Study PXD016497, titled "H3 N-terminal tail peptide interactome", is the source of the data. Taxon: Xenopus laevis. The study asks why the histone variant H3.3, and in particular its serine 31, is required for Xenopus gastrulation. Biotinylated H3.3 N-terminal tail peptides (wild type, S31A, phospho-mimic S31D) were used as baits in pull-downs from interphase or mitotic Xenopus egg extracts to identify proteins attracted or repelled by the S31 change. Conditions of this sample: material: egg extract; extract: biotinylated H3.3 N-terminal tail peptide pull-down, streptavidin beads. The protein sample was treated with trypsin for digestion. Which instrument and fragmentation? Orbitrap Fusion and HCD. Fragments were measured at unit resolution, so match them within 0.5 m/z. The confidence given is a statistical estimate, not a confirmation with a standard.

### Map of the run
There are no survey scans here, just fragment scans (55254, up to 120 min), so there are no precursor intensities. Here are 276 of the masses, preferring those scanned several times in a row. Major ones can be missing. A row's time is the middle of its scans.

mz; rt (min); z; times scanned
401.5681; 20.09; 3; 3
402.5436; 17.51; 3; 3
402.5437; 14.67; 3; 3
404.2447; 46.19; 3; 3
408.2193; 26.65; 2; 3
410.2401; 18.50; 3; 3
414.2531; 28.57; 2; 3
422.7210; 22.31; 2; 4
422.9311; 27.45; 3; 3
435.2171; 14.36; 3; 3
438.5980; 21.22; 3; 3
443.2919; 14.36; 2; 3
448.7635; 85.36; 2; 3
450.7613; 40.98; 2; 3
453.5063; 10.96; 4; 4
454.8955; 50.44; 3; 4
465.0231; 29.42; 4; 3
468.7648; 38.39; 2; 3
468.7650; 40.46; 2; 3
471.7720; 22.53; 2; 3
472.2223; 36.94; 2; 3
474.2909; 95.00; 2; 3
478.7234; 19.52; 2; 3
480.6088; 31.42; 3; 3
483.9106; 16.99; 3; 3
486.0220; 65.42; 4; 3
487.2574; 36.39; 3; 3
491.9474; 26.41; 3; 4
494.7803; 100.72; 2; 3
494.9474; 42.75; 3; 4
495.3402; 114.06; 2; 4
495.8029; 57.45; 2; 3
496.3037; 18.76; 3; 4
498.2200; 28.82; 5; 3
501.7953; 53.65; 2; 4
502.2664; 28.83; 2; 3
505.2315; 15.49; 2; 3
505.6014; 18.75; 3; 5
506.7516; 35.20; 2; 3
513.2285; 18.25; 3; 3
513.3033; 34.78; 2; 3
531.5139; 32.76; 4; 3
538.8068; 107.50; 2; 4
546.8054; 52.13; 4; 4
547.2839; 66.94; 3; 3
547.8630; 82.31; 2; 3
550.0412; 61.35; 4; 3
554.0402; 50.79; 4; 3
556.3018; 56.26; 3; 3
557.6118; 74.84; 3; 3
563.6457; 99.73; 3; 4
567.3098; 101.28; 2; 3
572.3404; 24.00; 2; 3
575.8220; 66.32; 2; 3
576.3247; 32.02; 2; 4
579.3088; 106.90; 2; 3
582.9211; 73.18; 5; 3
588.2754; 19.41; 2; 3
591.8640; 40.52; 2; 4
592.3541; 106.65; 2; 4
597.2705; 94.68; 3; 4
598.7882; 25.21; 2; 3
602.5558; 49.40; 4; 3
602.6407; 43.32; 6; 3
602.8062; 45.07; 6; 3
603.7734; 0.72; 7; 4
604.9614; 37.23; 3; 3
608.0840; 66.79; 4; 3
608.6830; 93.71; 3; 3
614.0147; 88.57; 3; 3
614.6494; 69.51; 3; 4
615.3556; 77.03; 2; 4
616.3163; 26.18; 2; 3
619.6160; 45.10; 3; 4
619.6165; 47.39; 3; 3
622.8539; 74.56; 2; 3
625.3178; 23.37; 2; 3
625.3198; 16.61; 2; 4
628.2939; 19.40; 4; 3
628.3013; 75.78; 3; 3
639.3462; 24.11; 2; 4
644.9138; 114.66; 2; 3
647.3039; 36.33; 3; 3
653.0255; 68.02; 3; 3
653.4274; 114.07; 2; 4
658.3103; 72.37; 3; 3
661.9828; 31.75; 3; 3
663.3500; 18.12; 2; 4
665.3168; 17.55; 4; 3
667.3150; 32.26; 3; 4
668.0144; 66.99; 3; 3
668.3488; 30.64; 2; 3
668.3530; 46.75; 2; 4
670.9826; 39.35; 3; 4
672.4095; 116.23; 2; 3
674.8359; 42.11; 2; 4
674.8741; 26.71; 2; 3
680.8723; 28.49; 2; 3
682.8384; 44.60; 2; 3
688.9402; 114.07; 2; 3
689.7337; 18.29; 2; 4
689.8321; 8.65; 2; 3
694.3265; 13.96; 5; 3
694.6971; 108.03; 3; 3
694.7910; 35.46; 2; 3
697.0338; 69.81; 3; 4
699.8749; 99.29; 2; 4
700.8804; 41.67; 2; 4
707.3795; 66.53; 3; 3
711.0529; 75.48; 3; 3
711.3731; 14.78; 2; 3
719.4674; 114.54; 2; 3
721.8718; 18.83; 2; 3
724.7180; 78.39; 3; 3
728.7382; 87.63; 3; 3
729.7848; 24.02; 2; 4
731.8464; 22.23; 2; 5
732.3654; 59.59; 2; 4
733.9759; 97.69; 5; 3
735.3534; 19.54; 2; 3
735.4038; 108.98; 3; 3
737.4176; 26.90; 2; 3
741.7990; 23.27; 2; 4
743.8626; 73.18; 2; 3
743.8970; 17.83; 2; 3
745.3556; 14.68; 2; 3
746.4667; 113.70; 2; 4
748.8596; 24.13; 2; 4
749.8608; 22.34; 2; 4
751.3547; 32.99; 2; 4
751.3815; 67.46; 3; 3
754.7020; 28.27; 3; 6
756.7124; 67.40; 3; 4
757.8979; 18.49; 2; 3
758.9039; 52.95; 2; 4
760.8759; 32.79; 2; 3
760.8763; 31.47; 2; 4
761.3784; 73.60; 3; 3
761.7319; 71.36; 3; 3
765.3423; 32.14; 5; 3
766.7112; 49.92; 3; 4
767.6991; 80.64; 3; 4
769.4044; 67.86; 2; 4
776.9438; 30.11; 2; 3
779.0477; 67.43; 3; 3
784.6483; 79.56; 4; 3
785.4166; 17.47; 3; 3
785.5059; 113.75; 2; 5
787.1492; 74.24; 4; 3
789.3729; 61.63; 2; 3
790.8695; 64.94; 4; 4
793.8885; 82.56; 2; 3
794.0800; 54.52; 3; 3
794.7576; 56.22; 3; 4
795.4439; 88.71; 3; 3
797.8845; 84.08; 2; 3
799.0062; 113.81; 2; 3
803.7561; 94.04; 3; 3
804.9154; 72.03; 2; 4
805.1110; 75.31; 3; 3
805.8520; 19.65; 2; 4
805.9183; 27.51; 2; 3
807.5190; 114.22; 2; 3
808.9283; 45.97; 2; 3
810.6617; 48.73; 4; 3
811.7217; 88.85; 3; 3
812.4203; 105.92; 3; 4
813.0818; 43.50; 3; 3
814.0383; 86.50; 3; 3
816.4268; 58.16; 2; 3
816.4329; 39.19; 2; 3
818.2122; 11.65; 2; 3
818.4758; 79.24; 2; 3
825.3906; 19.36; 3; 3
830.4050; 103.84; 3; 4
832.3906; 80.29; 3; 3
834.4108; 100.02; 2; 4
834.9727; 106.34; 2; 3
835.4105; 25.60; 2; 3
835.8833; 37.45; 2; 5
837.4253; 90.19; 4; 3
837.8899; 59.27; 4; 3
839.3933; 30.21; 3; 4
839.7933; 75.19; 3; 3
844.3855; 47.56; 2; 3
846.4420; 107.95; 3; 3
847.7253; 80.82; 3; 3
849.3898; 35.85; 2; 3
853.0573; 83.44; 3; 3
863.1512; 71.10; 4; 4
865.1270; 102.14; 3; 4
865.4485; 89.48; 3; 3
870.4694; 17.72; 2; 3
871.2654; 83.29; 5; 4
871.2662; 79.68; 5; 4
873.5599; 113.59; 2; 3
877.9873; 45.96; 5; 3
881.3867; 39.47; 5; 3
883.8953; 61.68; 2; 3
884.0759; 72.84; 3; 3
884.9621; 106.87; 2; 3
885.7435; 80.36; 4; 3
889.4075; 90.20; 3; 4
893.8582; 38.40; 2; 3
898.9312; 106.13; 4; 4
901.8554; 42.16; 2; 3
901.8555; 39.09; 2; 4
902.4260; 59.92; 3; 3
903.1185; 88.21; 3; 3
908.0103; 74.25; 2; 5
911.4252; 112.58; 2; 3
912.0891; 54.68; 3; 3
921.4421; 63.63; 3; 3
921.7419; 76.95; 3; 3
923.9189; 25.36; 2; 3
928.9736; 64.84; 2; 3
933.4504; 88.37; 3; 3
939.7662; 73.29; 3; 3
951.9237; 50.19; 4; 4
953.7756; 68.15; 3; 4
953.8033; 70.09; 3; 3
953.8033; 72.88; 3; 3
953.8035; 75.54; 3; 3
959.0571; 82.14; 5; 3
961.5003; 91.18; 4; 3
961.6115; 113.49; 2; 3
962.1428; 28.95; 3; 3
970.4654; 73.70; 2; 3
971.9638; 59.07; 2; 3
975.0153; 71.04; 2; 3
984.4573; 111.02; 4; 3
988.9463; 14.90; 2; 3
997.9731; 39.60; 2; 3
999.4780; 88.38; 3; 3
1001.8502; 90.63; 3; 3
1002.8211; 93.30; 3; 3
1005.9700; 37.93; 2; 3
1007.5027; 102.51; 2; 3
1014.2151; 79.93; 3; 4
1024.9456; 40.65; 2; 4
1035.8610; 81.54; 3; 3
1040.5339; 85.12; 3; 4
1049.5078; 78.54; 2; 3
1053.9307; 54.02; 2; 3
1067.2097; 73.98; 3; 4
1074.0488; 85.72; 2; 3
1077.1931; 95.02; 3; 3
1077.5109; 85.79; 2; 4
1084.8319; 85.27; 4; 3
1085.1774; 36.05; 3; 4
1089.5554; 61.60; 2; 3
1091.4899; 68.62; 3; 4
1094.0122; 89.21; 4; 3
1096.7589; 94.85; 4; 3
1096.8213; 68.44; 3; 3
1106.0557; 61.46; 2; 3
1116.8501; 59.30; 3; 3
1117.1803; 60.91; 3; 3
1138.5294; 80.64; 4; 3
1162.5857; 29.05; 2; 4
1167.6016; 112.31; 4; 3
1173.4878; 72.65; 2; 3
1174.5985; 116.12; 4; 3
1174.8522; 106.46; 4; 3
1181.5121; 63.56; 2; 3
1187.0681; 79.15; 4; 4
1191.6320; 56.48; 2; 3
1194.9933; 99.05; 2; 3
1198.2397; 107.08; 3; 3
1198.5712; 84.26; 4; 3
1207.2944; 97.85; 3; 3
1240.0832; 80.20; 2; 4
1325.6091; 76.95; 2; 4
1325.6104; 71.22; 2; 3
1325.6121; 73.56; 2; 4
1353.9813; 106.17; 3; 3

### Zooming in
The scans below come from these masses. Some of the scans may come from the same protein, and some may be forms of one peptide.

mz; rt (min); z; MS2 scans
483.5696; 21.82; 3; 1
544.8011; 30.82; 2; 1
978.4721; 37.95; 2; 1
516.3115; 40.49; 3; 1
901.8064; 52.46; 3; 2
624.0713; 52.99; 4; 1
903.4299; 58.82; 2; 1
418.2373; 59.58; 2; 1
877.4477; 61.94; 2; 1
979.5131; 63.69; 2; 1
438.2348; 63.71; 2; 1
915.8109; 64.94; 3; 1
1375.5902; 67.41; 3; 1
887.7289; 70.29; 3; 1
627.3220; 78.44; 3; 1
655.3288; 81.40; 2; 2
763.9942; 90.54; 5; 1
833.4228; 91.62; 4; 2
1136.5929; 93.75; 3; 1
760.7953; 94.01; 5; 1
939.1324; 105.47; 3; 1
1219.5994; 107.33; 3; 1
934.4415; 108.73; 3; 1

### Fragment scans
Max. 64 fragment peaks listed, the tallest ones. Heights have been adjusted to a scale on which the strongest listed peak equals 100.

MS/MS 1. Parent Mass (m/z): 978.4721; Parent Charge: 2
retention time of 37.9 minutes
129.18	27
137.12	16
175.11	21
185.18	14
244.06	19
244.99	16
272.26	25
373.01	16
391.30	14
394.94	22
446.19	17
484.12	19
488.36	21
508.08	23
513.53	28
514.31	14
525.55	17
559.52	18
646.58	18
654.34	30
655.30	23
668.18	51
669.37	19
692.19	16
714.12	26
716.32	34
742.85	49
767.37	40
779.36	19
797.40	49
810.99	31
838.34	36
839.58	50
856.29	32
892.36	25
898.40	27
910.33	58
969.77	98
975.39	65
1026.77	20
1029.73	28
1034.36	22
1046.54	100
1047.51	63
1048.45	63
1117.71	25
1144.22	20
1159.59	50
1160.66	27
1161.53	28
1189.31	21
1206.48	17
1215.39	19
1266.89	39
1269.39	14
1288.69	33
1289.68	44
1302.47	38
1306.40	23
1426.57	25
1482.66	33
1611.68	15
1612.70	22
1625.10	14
Proposed peptides:
- SGTVEGHELHAALGAMGYR | 98%
From: LOC100037199 protein (sri.L, A2VDA2)
Annotation:
* 175.11 = y1
* 446.19 = a5
* 508.08 = y4-H2O
* 654.34 = y6
* 668.18 = b7
* 669.37 = b7+i
* 767.37 = y7
* 779.36 = b8-H2O
* 797.40 = b8
* 838.34 = y8
* 856.29 = y16^2
* 892.36 = b9-H2O or y9-NH3
* 910.33 = b9
* 969.77 = precursor-H2O^2
* 1046.54 = y10
* 1159.59 = y11
* 1160.66 = y11+i
* 1161.53 = a12
* 1189.31 = b12
* 1288.69 = y12
* 1302.47 = b13
* 1482.66 = y14
* 1611.68 = y15

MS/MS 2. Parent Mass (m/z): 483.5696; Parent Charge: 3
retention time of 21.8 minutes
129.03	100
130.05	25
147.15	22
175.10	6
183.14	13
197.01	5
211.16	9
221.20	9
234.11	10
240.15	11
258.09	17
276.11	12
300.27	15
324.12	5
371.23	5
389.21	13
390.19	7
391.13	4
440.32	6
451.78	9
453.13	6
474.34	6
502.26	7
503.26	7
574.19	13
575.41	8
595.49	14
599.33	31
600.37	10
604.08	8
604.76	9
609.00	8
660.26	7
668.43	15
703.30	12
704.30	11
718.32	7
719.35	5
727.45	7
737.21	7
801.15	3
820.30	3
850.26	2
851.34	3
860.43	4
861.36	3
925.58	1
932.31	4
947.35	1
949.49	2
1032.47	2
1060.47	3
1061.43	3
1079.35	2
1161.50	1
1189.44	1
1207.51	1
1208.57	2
Proposed peptides:
- EM(+15.99)DSVPGAGSIEIK | 70%
- IQFKQDDGTGPDK | 5%
- anything else | 25%
From: Uncharacterized protein LOC734388 isoform X1 (MGC115334, A0A8J1L2F0), if the peptide is right
Annotation under the best match:
* 129.03 = y1-H2O
* 147.15 = y1
* 240.15 = b4^2
* 371.23 = y3-H2O
* 389.21 = y3
* 474.34 = b10^2
* 502.26 = y4
* 595.49 = b12^2
* 660.26 = y13^2
* 860.43 = b9
* 861.36 = b9+i
* 947.35 = b10
* 1060.47 = b11
* 1189.44 = b12

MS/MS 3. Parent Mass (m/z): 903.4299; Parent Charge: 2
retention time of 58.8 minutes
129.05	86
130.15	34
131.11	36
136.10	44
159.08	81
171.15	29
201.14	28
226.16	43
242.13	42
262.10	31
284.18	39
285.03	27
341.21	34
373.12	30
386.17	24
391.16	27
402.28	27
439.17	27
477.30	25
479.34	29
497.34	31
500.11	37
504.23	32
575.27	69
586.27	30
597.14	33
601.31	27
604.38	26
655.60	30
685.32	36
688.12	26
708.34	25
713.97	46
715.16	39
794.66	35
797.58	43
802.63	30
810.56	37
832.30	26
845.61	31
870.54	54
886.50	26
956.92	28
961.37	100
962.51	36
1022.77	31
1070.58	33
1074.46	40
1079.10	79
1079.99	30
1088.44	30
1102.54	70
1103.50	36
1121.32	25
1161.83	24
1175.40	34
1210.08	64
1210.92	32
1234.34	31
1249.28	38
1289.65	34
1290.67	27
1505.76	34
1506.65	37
Proposed peptides:
- WNTDNTLGTEVALEDK | 99%
From: Non-selective voltage-gated ion channel VDAC3 (vdac3.L, A0A8J0UNE0)
Annotation:
* 129.05 = y1-H2O
* 262.10 = y2
* 391.16 = y3
* 402.28 = b3
* 500.11 = b4-NH3
* 504.23 = y4
* 575.27 = y5
* 810.56 = y15^2
* 886.50 = y8-H2O
* 961.37 = y9
* 962.51 = y9+i
* 1074.46 = y10
* 1175.40 = y11
* 1289.65 = y12
* 1290.67 = y12+i
* 1505.76 = y14
* 1506.65 = y14+i

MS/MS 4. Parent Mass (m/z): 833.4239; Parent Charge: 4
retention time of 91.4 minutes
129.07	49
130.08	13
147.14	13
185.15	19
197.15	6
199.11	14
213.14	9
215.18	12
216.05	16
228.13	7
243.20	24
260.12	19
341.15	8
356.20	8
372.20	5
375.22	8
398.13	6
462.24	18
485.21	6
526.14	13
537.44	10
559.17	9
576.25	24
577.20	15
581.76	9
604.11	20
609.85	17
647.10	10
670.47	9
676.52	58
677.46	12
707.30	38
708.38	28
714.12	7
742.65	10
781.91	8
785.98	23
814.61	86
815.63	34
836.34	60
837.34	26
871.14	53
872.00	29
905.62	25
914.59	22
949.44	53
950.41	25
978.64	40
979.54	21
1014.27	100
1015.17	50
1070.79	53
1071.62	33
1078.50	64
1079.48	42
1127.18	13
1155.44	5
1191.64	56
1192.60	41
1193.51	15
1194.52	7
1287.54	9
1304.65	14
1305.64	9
Proposed peptides:
- IVKPNGEKPDEFESGISQALLELEMNSDLK | 99%
From: Small ribosomal subunit protein eS7 (rps7, P02362)
Annotation:
* 129.07 = y1-H2O
* 147.14 = y1
* 185.15 = a2
* 213.14 = b2
* 243.20 = y2-NH3
* 260.12 = y2
* 341.15 = b3
* 375.22 = y3
* 462.24 = y4
* 559.17 = y5-NH3
* 576.25 = y5
* 676.52 = b19^3
* 707.30 = y6
* 714.12 = b20^3
* 742.65 = b13^2
* 785.98 = b14^2
* 814.61 = b15^2
* 836.34 = y7
* 837.34 = y7+i
* 871.14 = b16^2
* 905.62 = b17-H2O^2
* 914.59 = b17^2
* 949.44 = y8
* 950.41 = y8+i
* 978.64 = b18^2
* 1014.27 = b19^2
* 1070.79 = b20^2
* 1078.50 = y9
* 1079.48 = y9+i
* 1127.18 = y20^2 or b21^2
* 1191.64 = y10 or b22^2
* 1304.65 = y11
* 1305.64 = y11+i

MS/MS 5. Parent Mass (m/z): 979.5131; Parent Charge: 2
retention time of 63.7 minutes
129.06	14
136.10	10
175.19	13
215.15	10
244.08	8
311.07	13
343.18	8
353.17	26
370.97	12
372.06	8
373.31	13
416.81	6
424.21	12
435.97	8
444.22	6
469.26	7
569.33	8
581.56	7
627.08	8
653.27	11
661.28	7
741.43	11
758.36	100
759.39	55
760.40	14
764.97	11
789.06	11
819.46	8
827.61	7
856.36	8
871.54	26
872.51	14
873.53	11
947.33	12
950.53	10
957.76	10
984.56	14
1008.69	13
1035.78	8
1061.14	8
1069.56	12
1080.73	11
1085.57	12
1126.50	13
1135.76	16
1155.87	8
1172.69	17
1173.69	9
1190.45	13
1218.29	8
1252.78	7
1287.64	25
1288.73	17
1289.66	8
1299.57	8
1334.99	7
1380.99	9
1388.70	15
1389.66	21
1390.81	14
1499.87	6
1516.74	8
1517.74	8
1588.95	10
Proposed peptides:
- ELQAQTDSTLLPGSLSAAR | 99%
From: non-specific serine/threonine protein kinase (csnk2a2.S, A0A1L8GF13)
Annotation:
* 175.19 = y1
* 215.15 = a2
* 343.18 = a3
* 353.17 = b3-H2O
* 424.21 = b4-H2O
* 653.27 = b6-H2O
* 661.28 = y7
* 741.43 = y8-NH3
* 758.36 = y8
* 759.39 = y8+i
* 856.36 = b8-NH3
* 871.54 = y9
* 872.51 = y9+i
* 984.56 = y10
* 1069.56 = b10-H2O
* 1085.57 = y11
* 1172.69 = y12
* 1173.69 = y12+i
* 1287.64 = y13
* 1288.73 = y13+i
* 1388.70 = y14
* 1499.87 = y15-NH3
* 1516.74 = y15
* 1517.74 = y15+i

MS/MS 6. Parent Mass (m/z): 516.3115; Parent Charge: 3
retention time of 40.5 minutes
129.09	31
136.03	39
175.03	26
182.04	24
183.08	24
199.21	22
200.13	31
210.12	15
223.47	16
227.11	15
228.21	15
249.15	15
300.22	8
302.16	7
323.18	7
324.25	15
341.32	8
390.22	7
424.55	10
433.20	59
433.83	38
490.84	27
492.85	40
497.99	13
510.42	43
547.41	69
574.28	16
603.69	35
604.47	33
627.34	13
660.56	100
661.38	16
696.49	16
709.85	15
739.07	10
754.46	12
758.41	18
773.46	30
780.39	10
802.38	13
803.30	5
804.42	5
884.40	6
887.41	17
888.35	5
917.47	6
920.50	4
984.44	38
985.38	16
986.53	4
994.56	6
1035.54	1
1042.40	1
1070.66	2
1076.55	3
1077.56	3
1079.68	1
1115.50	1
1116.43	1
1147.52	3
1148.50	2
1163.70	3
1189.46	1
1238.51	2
Proposed peptides:
- QVLIIDGRGHLLGR | 99%
From: Large ribosomal subunit protein uL13 (rpl13a.L, Q7ZY48)
Annotation:
* 175.03 = y1
* 200.13 = a2
* 210.12 = b2-H2O
* 323.18 = b3-H2O
* 324.25 = b3-NH3
* 341.32 = b3
* 433.20 = y8^2
* 490.84 = y9^2
* 510.42 = precursor-H2O^3
* 547.41 = y10^2
* 603.69 = y11^2
* 660.56 = y12^2
* 709.85 = y13^2
* 1076.55 = y10-NH3

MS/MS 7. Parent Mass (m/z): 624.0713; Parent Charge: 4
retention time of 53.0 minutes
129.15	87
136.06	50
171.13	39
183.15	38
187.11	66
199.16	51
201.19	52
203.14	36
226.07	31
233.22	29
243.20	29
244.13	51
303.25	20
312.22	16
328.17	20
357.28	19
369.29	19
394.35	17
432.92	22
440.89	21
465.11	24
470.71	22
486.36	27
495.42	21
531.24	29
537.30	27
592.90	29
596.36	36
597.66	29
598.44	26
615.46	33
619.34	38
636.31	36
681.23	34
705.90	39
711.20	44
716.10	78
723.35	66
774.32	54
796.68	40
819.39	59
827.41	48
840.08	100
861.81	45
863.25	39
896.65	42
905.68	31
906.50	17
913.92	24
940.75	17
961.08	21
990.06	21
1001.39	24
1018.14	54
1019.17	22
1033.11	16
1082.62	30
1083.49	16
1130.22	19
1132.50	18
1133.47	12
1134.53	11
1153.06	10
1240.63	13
Proposed peptides: none found

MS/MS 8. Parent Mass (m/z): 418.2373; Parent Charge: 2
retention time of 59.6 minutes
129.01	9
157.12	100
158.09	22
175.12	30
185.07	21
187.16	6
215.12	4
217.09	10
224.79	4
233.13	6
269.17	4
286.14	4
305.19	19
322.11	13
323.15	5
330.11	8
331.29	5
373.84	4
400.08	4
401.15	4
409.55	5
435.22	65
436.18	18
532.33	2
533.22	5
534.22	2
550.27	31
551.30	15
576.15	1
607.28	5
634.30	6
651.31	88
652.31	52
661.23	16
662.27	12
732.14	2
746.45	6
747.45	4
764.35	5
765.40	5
Proposed peptides:
- ALTDLFR | 99%
From: LOC100037199 protein (sri.L, A2VDA2)
Annotation:
* 157.12 = a2
* 175.12 = y1
* 185.07 = b2
* 286.14 = b3
* 305.19 = y2-NH3
* 322.11 = y2
* 401.15 = b4
* 435.22 = y3
* 436.18 = y3+i
* 532.33 = y4-H2O
* 533.22 = y4-NH3
* 534.22 = y4-NH3+i
* 550.27 = y4
* 551.30 = y4+i
* 634.30 = y5-NH3
* 651.31 = y5
* 661.23 = b6
* 746.45 = y6-H2O
* 764.35 = y6

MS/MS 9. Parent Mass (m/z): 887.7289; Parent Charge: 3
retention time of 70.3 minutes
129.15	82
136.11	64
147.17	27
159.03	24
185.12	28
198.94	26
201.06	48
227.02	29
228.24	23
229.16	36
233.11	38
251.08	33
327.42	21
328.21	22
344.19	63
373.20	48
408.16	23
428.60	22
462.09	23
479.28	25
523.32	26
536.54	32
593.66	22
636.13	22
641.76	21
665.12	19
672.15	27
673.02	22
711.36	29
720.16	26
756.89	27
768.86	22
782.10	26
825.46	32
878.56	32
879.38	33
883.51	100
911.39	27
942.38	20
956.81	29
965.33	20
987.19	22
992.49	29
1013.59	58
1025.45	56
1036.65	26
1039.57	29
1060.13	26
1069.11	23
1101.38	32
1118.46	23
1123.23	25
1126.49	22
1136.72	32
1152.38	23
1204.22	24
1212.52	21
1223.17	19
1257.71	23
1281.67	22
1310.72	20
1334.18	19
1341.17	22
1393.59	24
Proposed peptides:
- VEDYEPYPDDGMGFGDYPKLPEK | 99%
From: NADH dehydrogenase [ubiquinone] 1 beta subcomplex subunit 8, mitochondrial (ndufb8.L, A0A1L8FJY0)
Annotation:
* 129.15 = y1-H2O
* 136.11 = imm(Y)
* 147.17 = y1
* 201.06 = a2
* 229.16 = b2
* 344.19 = b3
* 373.20 = y3
* 479.28 = a4
* 720.16 = y13^2
* 883.51 = y16^2
* 965.33 = y17^2
* 1013.59 = y18^2
* 1069.11 = y19-H2O^2
* 1281.67 = y22^2
* 1393.59 = b12-H2O

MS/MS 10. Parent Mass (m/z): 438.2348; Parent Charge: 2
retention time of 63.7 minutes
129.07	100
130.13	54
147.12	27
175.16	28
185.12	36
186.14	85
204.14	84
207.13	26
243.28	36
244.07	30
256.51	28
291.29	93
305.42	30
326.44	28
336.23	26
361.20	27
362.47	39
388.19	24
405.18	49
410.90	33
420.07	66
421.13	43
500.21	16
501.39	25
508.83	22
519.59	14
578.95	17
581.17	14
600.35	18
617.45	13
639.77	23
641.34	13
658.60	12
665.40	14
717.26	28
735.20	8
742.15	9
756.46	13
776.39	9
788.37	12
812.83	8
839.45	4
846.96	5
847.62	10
Proposed peptides: none found

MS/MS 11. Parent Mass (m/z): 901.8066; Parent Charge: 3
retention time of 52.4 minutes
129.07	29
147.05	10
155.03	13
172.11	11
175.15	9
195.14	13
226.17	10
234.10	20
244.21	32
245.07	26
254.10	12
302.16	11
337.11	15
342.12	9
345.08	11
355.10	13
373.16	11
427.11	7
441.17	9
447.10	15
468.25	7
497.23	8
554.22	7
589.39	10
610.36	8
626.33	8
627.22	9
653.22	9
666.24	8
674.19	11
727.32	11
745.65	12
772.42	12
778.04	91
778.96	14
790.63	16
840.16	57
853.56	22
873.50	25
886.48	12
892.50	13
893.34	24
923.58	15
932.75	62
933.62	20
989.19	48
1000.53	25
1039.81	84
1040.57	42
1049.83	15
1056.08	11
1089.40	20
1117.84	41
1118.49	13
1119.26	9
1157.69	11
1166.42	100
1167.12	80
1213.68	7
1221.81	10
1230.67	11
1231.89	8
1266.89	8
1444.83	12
Proposed peptides:
- AGDEPGVTLGQPHLSRQDLATLNVSK | 99%
From: protein-synthesizing GTPase (eif2s3.S, Q7ZY57)
Annotation:
* 129.07 = b2
* 147.05 = y1
* 226.17 = b3-H2O
* 234.10 = y2
* 244.21 = b3
* 345.08 = a4
* 355.10 = b4-H2O
* 373.16 = b4
* 447.10 = y4
* 626.33 = b7
* 666.24 = y12^2
* 727.32 = b8
* 745.65 = y21^3
* 778.04 = y22^3
* 840.16 = y15^2
* 923.58 = y17-H2O^2
* 932.75 = y17^2
* 989.19 = y18^2
* 1039.81 = y19^2
* 1089.40 = y20^2
* 1117.84 = y21^2
* 1166.42 = y22^2
* 1221.81 = y23-H2O^2
* 1230.67 = y23^2
* 1444.83 = y13

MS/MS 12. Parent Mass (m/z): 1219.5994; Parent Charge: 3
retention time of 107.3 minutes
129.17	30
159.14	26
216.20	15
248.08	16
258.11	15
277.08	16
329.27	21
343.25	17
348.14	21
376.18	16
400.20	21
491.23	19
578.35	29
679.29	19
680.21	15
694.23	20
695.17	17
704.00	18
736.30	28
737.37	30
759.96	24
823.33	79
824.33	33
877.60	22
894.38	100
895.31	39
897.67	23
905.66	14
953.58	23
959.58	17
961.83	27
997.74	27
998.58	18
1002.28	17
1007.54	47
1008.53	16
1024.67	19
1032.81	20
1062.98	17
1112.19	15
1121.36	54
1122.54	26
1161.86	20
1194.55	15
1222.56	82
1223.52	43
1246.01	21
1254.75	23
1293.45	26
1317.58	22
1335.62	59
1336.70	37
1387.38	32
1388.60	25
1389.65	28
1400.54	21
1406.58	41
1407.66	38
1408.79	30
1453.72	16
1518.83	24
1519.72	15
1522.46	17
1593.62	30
Proposed peptides:
- LVEFLSYHNNSTLQFEAAWALTNIASGTSDQTK | 99%
From: Importin subunit alpha-1 (kpna2, P52171)
Annotation:
* 159.14 = imm(W)
* 248.08 = y2
* 376.18 = y3
* 491.23 = y4
* 578.35 = y5
* 679.29 = y6
* 704.00 = y14^2
* 736.30 = y7
* 759.96 = b13^2
* 823.33 = y8
* 824.33 = y8+i
* 894.38 = y9
* 895.31 = y9+i
* 897.67 = b15^2
* 961.83 = b16^2
* 997.74 = b17^2
* 1007.54 = y10
* 1008.53 = y10+i
* 1121.36 = y11
* 1122.54 = y11+i
* 1161.86 = b20^2
* 1222.56 = y12
* 1223.52 = y12+i
* 1317.58 = y13-H2O
* 1335.62 = y13
* 1336.70 = y13+i
* 1389.65 = y14-NH3
* 1406.58 = y14
* 1407.66 = y14+i
* 1518.83 = b13
* 1519.72 = b13+i

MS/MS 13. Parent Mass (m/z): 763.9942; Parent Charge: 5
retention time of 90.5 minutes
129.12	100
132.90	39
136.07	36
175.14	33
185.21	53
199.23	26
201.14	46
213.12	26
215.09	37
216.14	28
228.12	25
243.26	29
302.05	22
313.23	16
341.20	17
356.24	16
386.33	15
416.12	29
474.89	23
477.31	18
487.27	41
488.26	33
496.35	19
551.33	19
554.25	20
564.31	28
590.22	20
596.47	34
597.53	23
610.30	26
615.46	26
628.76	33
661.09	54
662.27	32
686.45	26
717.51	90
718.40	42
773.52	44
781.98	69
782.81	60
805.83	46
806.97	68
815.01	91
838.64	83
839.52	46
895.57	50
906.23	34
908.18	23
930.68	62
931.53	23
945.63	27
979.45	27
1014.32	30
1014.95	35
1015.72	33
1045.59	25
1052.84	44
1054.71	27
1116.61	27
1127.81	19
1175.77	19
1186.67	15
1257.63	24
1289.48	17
Relative to scan 4, this peptide measures about 485.27 Da heavier. The peaks in common include that scan's b2, b3 and b15^2.
Proposed peptides:
- IVKPN(+0.98)GEKPDEFESGISQALLELEM(+15.99)NSDLKAQLR | 95%
From: Small ribosomal subunit protein eS7 (rps7, P02362)
Annotation:
* 175.14 = y1
* 185.21 = a2
* 213.12 = b2
* 313.23 = a3
* 341.20 = b3
* 416.12 = y3
* 487.27 = y4
* 596.47 = y10^2
* 610.30 = b6
* 615.46 = y5
* 661.09 = y11^2
* 717.51 = y12^2
* 781.98 = y13^2
* 815.01 = b15^2
* 838.64 = y14^2
* 930.68 = y8
* 931.53 = y8+i
* 979.45 = b18^2
* 1014.95 = b19^2
* 1127.81 = b21^2

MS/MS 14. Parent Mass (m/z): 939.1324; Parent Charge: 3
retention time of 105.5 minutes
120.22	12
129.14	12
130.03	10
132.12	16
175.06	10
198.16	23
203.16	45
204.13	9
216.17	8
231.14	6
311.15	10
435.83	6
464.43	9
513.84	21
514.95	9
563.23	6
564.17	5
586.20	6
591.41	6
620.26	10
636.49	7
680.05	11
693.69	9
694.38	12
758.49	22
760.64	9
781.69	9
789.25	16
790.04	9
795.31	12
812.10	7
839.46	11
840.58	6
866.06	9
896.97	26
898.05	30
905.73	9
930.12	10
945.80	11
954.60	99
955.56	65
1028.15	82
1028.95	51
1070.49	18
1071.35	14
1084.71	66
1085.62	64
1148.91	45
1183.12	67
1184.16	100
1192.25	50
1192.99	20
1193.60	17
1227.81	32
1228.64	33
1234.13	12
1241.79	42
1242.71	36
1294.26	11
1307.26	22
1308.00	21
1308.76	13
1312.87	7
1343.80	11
Proposed peptides:
- RRDVSQQGVVNFQYDDFIQSVMAI | 99%
From: a variant or close relative of LOC100037199 protein (sri.L, A2VDA2)
Annotation:
* 120.22 = imm(F)
* 129.14 = a1
* 132.12 = y1
* 203.16 = y2
* 435.83 = b7^2
* 464.43 = b8^2
* 513.84 = b9^2
* 563.23 = b10^2
* 586.20 = a5
* 620.26 = b11^2
* 693.69 = b12^2
* 795.31 = b20^3
* 839.46 = b14^2
* 896.97 = b15^2
* 954.60 = b16^2
* 1028.15 = b17^2
* 1084.71 = b18^2
* 1148.91 = b19^2
* 1183.12 = b20-H2O^2
* 1192.25 = b20^2
* 1241.79 = b21^2
* 1307.26 = b22^2

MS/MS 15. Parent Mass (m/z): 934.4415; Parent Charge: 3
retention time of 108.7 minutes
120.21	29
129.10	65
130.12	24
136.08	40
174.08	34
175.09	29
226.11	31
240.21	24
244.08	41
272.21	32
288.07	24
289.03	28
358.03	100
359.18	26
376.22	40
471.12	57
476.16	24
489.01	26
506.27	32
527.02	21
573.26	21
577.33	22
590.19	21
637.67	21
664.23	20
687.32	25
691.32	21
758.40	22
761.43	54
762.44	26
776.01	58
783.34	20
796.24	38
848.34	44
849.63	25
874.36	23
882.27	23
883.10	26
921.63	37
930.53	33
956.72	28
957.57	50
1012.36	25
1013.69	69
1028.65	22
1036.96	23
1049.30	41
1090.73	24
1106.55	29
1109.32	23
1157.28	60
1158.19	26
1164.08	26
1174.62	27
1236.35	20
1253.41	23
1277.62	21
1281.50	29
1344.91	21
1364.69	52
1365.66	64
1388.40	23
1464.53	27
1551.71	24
Proposed peptides:
- (+42.01)-MDSLTDALAGSFSVSSDLNSPSAPHPR | 99%
From: Snurportin-1 (snupn.L, A0A8J0UQW7)
Annotation:
* 120.21 = imm(F)
* 174.08 = b1
* 175.09 = y1
* 272.21 = y2
* 289.03 = b2
* 376.22 = b3
* 506.27 = y4
* 577.33 = y5
* 590.19 = b5
* 664.23 = y6
* 687.32 = b6-H2O
* 758.40 = b7-H2O
* 761.43 = y7
* 762.44 = y7+i
* 776.01 = y15^2
* 848.34 = y8
* 849.63 = y16^2
* 921.63 = y18^2
* 1013.69 = y20^2
* 1049.30 = y21^2
* 1106.55 = y22^2
* 1157.28 = y23^2
* 1277.62 = y12
* 1364.69 = y13

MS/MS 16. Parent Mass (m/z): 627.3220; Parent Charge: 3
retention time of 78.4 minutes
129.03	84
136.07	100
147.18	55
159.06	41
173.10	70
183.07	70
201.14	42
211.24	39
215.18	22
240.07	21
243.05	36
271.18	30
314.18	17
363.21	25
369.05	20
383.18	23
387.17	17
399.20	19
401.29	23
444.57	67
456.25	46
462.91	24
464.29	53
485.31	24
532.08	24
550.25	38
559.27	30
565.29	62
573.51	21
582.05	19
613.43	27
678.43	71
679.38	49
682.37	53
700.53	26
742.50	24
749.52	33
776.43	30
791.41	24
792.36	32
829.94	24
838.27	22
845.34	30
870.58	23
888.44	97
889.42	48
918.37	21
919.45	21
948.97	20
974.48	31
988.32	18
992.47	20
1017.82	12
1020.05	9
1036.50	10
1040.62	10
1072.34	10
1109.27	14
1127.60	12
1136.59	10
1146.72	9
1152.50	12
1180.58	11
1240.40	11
Proposed peptides:
- EALEKEYEPLLTWMK | 99%
From: Endoplasmin (XELAEV_18017384mg, A0A974DD77)
Annotation:
* 136.07 = imm(Y)
* 147.18 = y1
* 159.06 = imm(W)
* 173.10 = a2
* 201.14 = b2
* 314.18 = b3
* 444.57 = y7^2
* 464.29 = y3
* 565.29 = y4
* 582.05 = y9-H2O^2
* 678.43 = y5
* 682.37 = b6-H2O
* 791.41 = y6
* 870.58 = y7-H2O
* 888.44 = y7
* 889.42 = y7+i
* 992.47 = b8
* 1180.58 = y9

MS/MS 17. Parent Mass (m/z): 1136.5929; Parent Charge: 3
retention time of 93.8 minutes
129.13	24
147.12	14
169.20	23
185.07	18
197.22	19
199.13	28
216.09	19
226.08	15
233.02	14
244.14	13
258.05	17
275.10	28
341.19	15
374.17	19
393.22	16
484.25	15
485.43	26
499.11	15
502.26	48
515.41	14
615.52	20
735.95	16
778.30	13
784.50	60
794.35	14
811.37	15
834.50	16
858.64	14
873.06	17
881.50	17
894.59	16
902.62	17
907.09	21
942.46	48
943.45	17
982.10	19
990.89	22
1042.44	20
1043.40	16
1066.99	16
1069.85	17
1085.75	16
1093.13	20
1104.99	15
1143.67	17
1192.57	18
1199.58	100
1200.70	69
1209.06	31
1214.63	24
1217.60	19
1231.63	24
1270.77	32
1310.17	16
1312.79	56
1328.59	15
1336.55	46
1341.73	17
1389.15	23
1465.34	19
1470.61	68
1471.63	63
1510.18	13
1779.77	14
Proposed peptides:
- FLVDGQWTHDAAEPVITSQLGTVNNVIQVQK | 99%
From: 5'-AMP-activated protein kinase subunit beta-1 (XELAEV_18010445mg, A0A974DU68)
Annotation:
* 147.12 = y1
* 233.02 = a2
* 258.05 = y2-NH3
* 275.10 = y2
* 374.17 = y3
* 484.25 = y4-H2O
* 502.26 = y4
* 615.52 = y5
* 735.95 = b13^2
* 784.50 = b14^2
* 811.37 = y7-NH3
* 881.50 = b16-H2O^2
* 942.46 = y8
* 943.45 = y8+i
* 1069.85 = y20^2
* 1104.99 = b20^2 or y21^2
* 1199.58 = y11 or b10
* 1231.63 = y23^2
* 1270.77 = b11
* 1312.79 = y12
* 1341.73 = b12
* 1470.61 = b13
* 1471.63 = b13+i
* 1779.77 = b16

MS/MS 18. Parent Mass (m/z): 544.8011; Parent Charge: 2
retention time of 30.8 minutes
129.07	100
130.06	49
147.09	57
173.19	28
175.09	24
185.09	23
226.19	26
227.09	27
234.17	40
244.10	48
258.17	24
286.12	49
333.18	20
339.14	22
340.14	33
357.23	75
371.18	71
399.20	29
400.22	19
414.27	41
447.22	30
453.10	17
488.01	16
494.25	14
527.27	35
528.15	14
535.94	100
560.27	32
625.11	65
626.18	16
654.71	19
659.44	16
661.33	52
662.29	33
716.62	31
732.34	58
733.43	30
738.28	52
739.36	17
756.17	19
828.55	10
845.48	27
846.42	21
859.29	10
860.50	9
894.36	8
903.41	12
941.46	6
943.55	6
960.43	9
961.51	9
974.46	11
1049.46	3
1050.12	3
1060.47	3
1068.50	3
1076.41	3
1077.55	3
Compared with scan 11, this peptide measures about 1614.81 Da lighter. The peaks in common include scan 11's y1, y2 and y4.
Proposed peptides:
- QDLATLNVSK | 99%
From: protein-synthesizing GTPase (eif2s3.S, Q7ZY57)
Annotation:
* 129.07 = y1-H2O
* 147.09 = y1
* 226.19 = b2-H2O
* 227.09 = b2-NH3
* 234.17 = y2
* 244.10 = b2
* 333.18 = y3
* 339.14 = b3-H2O
* 340.14 = b3-NH3
* 357.23 = b3
* 447.22 = y4
* 535.94 = precursor-H2O^2
* 560.27 = y5
* 661.33 = y6
* 732.34 = y7
* 733.43 = y7+i
* 828.55 = y8-NH3
* 845.48 = y8
* 943.55 = y9-NH3
* 960.43 = y9

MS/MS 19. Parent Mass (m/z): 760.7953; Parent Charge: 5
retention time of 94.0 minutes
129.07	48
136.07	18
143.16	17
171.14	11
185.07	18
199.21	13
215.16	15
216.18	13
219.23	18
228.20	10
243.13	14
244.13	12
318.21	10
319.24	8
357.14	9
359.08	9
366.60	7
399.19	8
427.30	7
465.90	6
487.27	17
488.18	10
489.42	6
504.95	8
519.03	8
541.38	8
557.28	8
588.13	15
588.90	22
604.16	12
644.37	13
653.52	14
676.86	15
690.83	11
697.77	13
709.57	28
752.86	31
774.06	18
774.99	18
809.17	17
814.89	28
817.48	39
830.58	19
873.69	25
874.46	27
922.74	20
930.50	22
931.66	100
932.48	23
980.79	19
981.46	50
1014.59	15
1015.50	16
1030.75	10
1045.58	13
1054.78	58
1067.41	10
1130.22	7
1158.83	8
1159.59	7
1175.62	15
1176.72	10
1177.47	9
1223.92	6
Against scan 13, this peptide measures about 15.99 Da lighter. Recurring here: scan 13's y4 and y8. Shifted by that mass, divided by the ion's charge: scan 13's y10^2 to 588.90, y11^2 to 653.52.
Proposed peptides:
- IVKPNGEKPDEFESGISQALLELEMN(+0.98)SDLKAQLR | 50%
- IVKPN(+0.98)GEKPDEFESGISQALLELEMNSDLKAQLR | 25%
- IVKPNGEKPDEFESGISQ(+0.98)ALLELEMNSDLKAQLR | 15%
From: Small ribosomal subunit protein eS7 (rps7, P02362)
Annotation under the best match:
* 171.14 = b3^2
* 185.07 = a2
* 399.19 = y3-NH3
* 465.90 = y8^2
* 487.27 = y4
* 588.90 = y10^2
* 653.52 = y11^2
* 930.50 = y8
* 1030.75 = y18^2
* 1045.58 = y9

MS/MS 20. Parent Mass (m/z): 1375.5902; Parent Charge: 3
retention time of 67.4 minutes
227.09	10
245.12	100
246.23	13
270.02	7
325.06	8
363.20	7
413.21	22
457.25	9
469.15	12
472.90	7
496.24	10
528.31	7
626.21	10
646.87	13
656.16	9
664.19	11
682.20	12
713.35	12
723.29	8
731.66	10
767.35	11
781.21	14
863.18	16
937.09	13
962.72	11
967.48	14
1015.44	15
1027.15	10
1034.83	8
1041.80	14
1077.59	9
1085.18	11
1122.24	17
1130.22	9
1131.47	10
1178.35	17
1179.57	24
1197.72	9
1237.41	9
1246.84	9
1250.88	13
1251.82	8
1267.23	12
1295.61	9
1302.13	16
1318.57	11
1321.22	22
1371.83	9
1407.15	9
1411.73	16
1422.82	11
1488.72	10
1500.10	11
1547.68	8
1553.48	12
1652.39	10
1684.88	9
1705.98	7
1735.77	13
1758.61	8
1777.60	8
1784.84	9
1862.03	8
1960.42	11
Proposed peptides: unassigned

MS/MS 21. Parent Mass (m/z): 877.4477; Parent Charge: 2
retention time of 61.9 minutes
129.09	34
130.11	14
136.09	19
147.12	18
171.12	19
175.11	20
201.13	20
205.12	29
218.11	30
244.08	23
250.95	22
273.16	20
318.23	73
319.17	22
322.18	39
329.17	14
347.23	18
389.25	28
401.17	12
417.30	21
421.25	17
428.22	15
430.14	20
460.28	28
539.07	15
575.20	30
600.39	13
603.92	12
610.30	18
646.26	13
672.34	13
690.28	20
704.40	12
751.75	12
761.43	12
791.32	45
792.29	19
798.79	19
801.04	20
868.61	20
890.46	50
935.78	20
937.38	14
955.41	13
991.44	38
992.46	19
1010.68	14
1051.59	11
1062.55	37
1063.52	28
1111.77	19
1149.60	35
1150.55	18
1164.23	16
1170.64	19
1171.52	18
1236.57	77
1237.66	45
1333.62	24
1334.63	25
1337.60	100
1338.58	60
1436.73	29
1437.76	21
Proposed peptides:
- FGIVTSSATVTDDIEAK | 99%
From: Uncharacterized protein LOC495376 isoform X1 (sarnp.L, A0A8J1M6Q3)
Annotation:
* 129.09 = y1-H2O
* 147.12 = y1
* 201.13 = y2-NH3
* 205.12 = b2
* 218.11 = y2
* 318.23 = b3
* 329.17 = y3-H2O
* 347.23 = y3
* 389.25 = a4
* 417.30 = b4
* 460.28 = y4
* 575.20 = y5 or y11^2
* 672.34 = y6-H2O
* 690.28 = y6
* 791.32 = y7
* 792.29 = y7+i
* 868.61 = precursor-H2O^2
* 890.46 = y8
* 991.44 = y9
* 992.46 = y9+i
* 1062.55 = y10
* 1063.52 = y10+i
* 1149.60 = y11
* 1150.55 = y11+i
* 1236.57 = y12
* 1237.66 = y12+i
* 1337.60 = y13
* 1338.58 = y13+i
* 1436.73 = y14
* 1437.76 = y14+i

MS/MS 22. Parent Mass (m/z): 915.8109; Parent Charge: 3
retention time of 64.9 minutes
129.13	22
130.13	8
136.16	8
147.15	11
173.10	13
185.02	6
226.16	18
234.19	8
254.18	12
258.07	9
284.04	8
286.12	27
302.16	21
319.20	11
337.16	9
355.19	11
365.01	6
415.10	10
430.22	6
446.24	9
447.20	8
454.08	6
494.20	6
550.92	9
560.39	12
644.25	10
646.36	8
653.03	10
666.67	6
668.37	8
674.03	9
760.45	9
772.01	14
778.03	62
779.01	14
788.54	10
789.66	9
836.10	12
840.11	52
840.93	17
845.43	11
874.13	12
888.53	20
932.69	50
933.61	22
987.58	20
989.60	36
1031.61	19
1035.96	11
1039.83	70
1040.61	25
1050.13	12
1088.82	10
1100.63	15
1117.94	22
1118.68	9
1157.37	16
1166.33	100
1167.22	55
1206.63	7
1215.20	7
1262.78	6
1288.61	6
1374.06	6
Relative to scan 11, this peptide measures about 42.01 Da heavier. The peaks in common include that scan's y1, y2, y15^2, y17^2, y19^2, y21^2, y22^2 and y22^3. Shifted by that mass: scan 11's b3 to 286.12, b4 to 415.10, b7 to 668.37.
Proposed peptides:
- (+42.01)-AGDEPGVTLGQPHLSRQDLATLNVSK | 99%
From: protein-synthesizing GTPase (eif2s3.S, Q7ZY57)
Annotation:
* 129.13 = y1-H2O
* 147.15 = y1
* 234.19 = y2
* 258.07 = a3
* 286.12 = b3
* 415.10 = b4
* 430.22 = y4-NH3
* 494.20 = b5-H2O
* 560.39 = y5
* 668.37 = b7
* 778.03 = y22^3
* 840.11 = y15^2
* 845.43 = y8
* 932.69 = y17^2
* 1039.83 = y19^2
* 1088.82 = y10 or y20^2
* 1117.94 = y21^2
* 1157.37 = y22-H2O^2
* 1166.33 = y22^2
* 1288.61 = y24^2

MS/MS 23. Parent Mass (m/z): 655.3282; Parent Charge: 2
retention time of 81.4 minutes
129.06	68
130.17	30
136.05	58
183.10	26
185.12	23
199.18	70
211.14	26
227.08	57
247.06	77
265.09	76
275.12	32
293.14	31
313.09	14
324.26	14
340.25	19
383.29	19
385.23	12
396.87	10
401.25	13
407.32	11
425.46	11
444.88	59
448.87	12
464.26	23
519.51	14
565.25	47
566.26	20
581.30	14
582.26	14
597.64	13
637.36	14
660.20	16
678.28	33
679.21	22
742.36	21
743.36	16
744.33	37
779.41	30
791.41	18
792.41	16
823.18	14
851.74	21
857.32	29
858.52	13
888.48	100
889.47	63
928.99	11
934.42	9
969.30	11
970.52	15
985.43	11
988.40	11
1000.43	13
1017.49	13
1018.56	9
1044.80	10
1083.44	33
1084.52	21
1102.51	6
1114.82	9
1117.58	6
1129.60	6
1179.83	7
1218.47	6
Against scan 16, the neutral mass is about 570.30 Da lighter. Shared peaks include scan 16's y3, y4, y5, y6, y7 and y7^2.
Proposed peptides:
- EYEPLLTWMK | 99%
From: Endoplasmin (XELAEV_18017384mg, A0A974DD77)
Annotation:
* 129.06 = y1-H2O
* 136.05 = imm(Y)
* 265.09 = a2
* 275.12 = b2-H2O
* 293.14 = b2
* 444.88 = y7^2
* 464.26 = y3
* 565.25 = y4
* 566.26 = y4+i
* 678.28 = y5
* 791.41 = y6
* 888.48 = y7
* 889.47 = y7+i
* 1017.49 = y8
* 1018.56 = y8+i

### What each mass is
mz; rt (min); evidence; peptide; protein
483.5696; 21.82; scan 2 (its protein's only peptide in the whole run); EM(+15.99)DSVPGAGSIEIK (uncertain); Uncharacterized protein LOC734388 isoform X1 (A0A8J1L2F0), if the peptide is right (rests on one peptide)
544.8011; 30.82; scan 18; QDLATLNVSK; eif2s3.S
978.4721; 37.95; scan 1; SGTVEGHELHAALGAMGYR; sri.L
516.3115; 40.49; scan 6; QVLIIDGRGHLLGR; rpl13a.L
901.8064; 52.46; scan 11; AGDEPGVTLGQPHLSRQDLATLNVSK; eif2s3.S
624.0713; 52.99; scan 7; unassigned; -
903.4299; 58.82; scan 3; WNTDNTLGTEVALEDK; vdac3.L
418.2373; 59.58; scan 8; ALTDLFR; sri.L
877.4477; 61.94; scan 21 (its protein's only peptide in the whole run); FGIVTSSATVTDDIEAK; sarnp.L (rests on one peptide)
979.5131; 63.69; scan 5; ELQAQTDSTLLPGSLSAAR; csnk2a2.S
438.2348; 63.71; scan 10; unassigned; -
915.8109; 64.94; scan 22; (+42.01)-AGDEPGVTLGQPHLSRQDLATLNVSK; eif2s3.S
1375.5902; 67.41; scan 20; unassigned; -
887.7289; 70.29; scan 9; VEDYEPYPDDGMGFGDYPKLPEK; ndufb8.L
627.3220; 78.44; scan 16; EALEKEYEPLLTWMK; Endoplasmin (A0A974DD77)
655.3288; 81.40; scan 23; EYEPLLTWMK; Endoplasmin (A0A974DD77)
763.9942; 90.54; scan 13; IVKPN(+0.98)GEKPDEFESGISQALLELEM(+15.99)NSDLKAQLR; rps7
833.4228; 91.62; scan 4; IVKPNGEKPDEFESGISQALLELEMNSDLK; rps7
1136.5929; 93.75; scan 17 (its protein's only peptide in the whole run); FLVDGQWTHDAAEPVITSQLGTVNNVIQVQK; 5'-AMP-activated protein kinase subunit beta-1 (A0A974DU68) (rests on one peptide)
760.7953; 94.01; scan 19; IVKPNGEKPDEFESGISQALLELEMN(+0.98)SDLKAQLR (site uncertain); rps7
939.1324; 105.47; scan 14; RRDVSQQGVVNFQYDDFIQSVMAI; a variant or close relative of sri.L
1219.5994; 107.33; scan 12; LVEFLSYHNNSTLQFEAAWALTNIASGTSDQTK; kpna2
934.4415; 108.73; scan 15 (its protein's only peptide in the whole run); (+42.01)-MDSLTDALAGSFSVSSDLNSPSAPHPR; snupn.L (rests on one peptide)

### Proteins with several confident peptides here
- Scans 1, 8 and 14: 3 peptides of LOC100037199 protein (sri.L, A2VDA2) or of its close relatives.
- Scans 4, 13 and 19: 2 peptides of Small ribosomal subunit protein eS7 (rps7, P02362). These scans cover residues 8-41 of its 194 residues.
- Scans 11, 18 and 22: 2 peptides of protein-synthesizing GTPase (eif2s3.S, Q7ZY57). These scans cover residues 2-27 of its 472 residues.
- Scans 16 and 23: 2 peptides of Endoplasmin (XELAEV_18017384mg, A0A974DD77). These scans cover residues 608-622 of its 843 residues.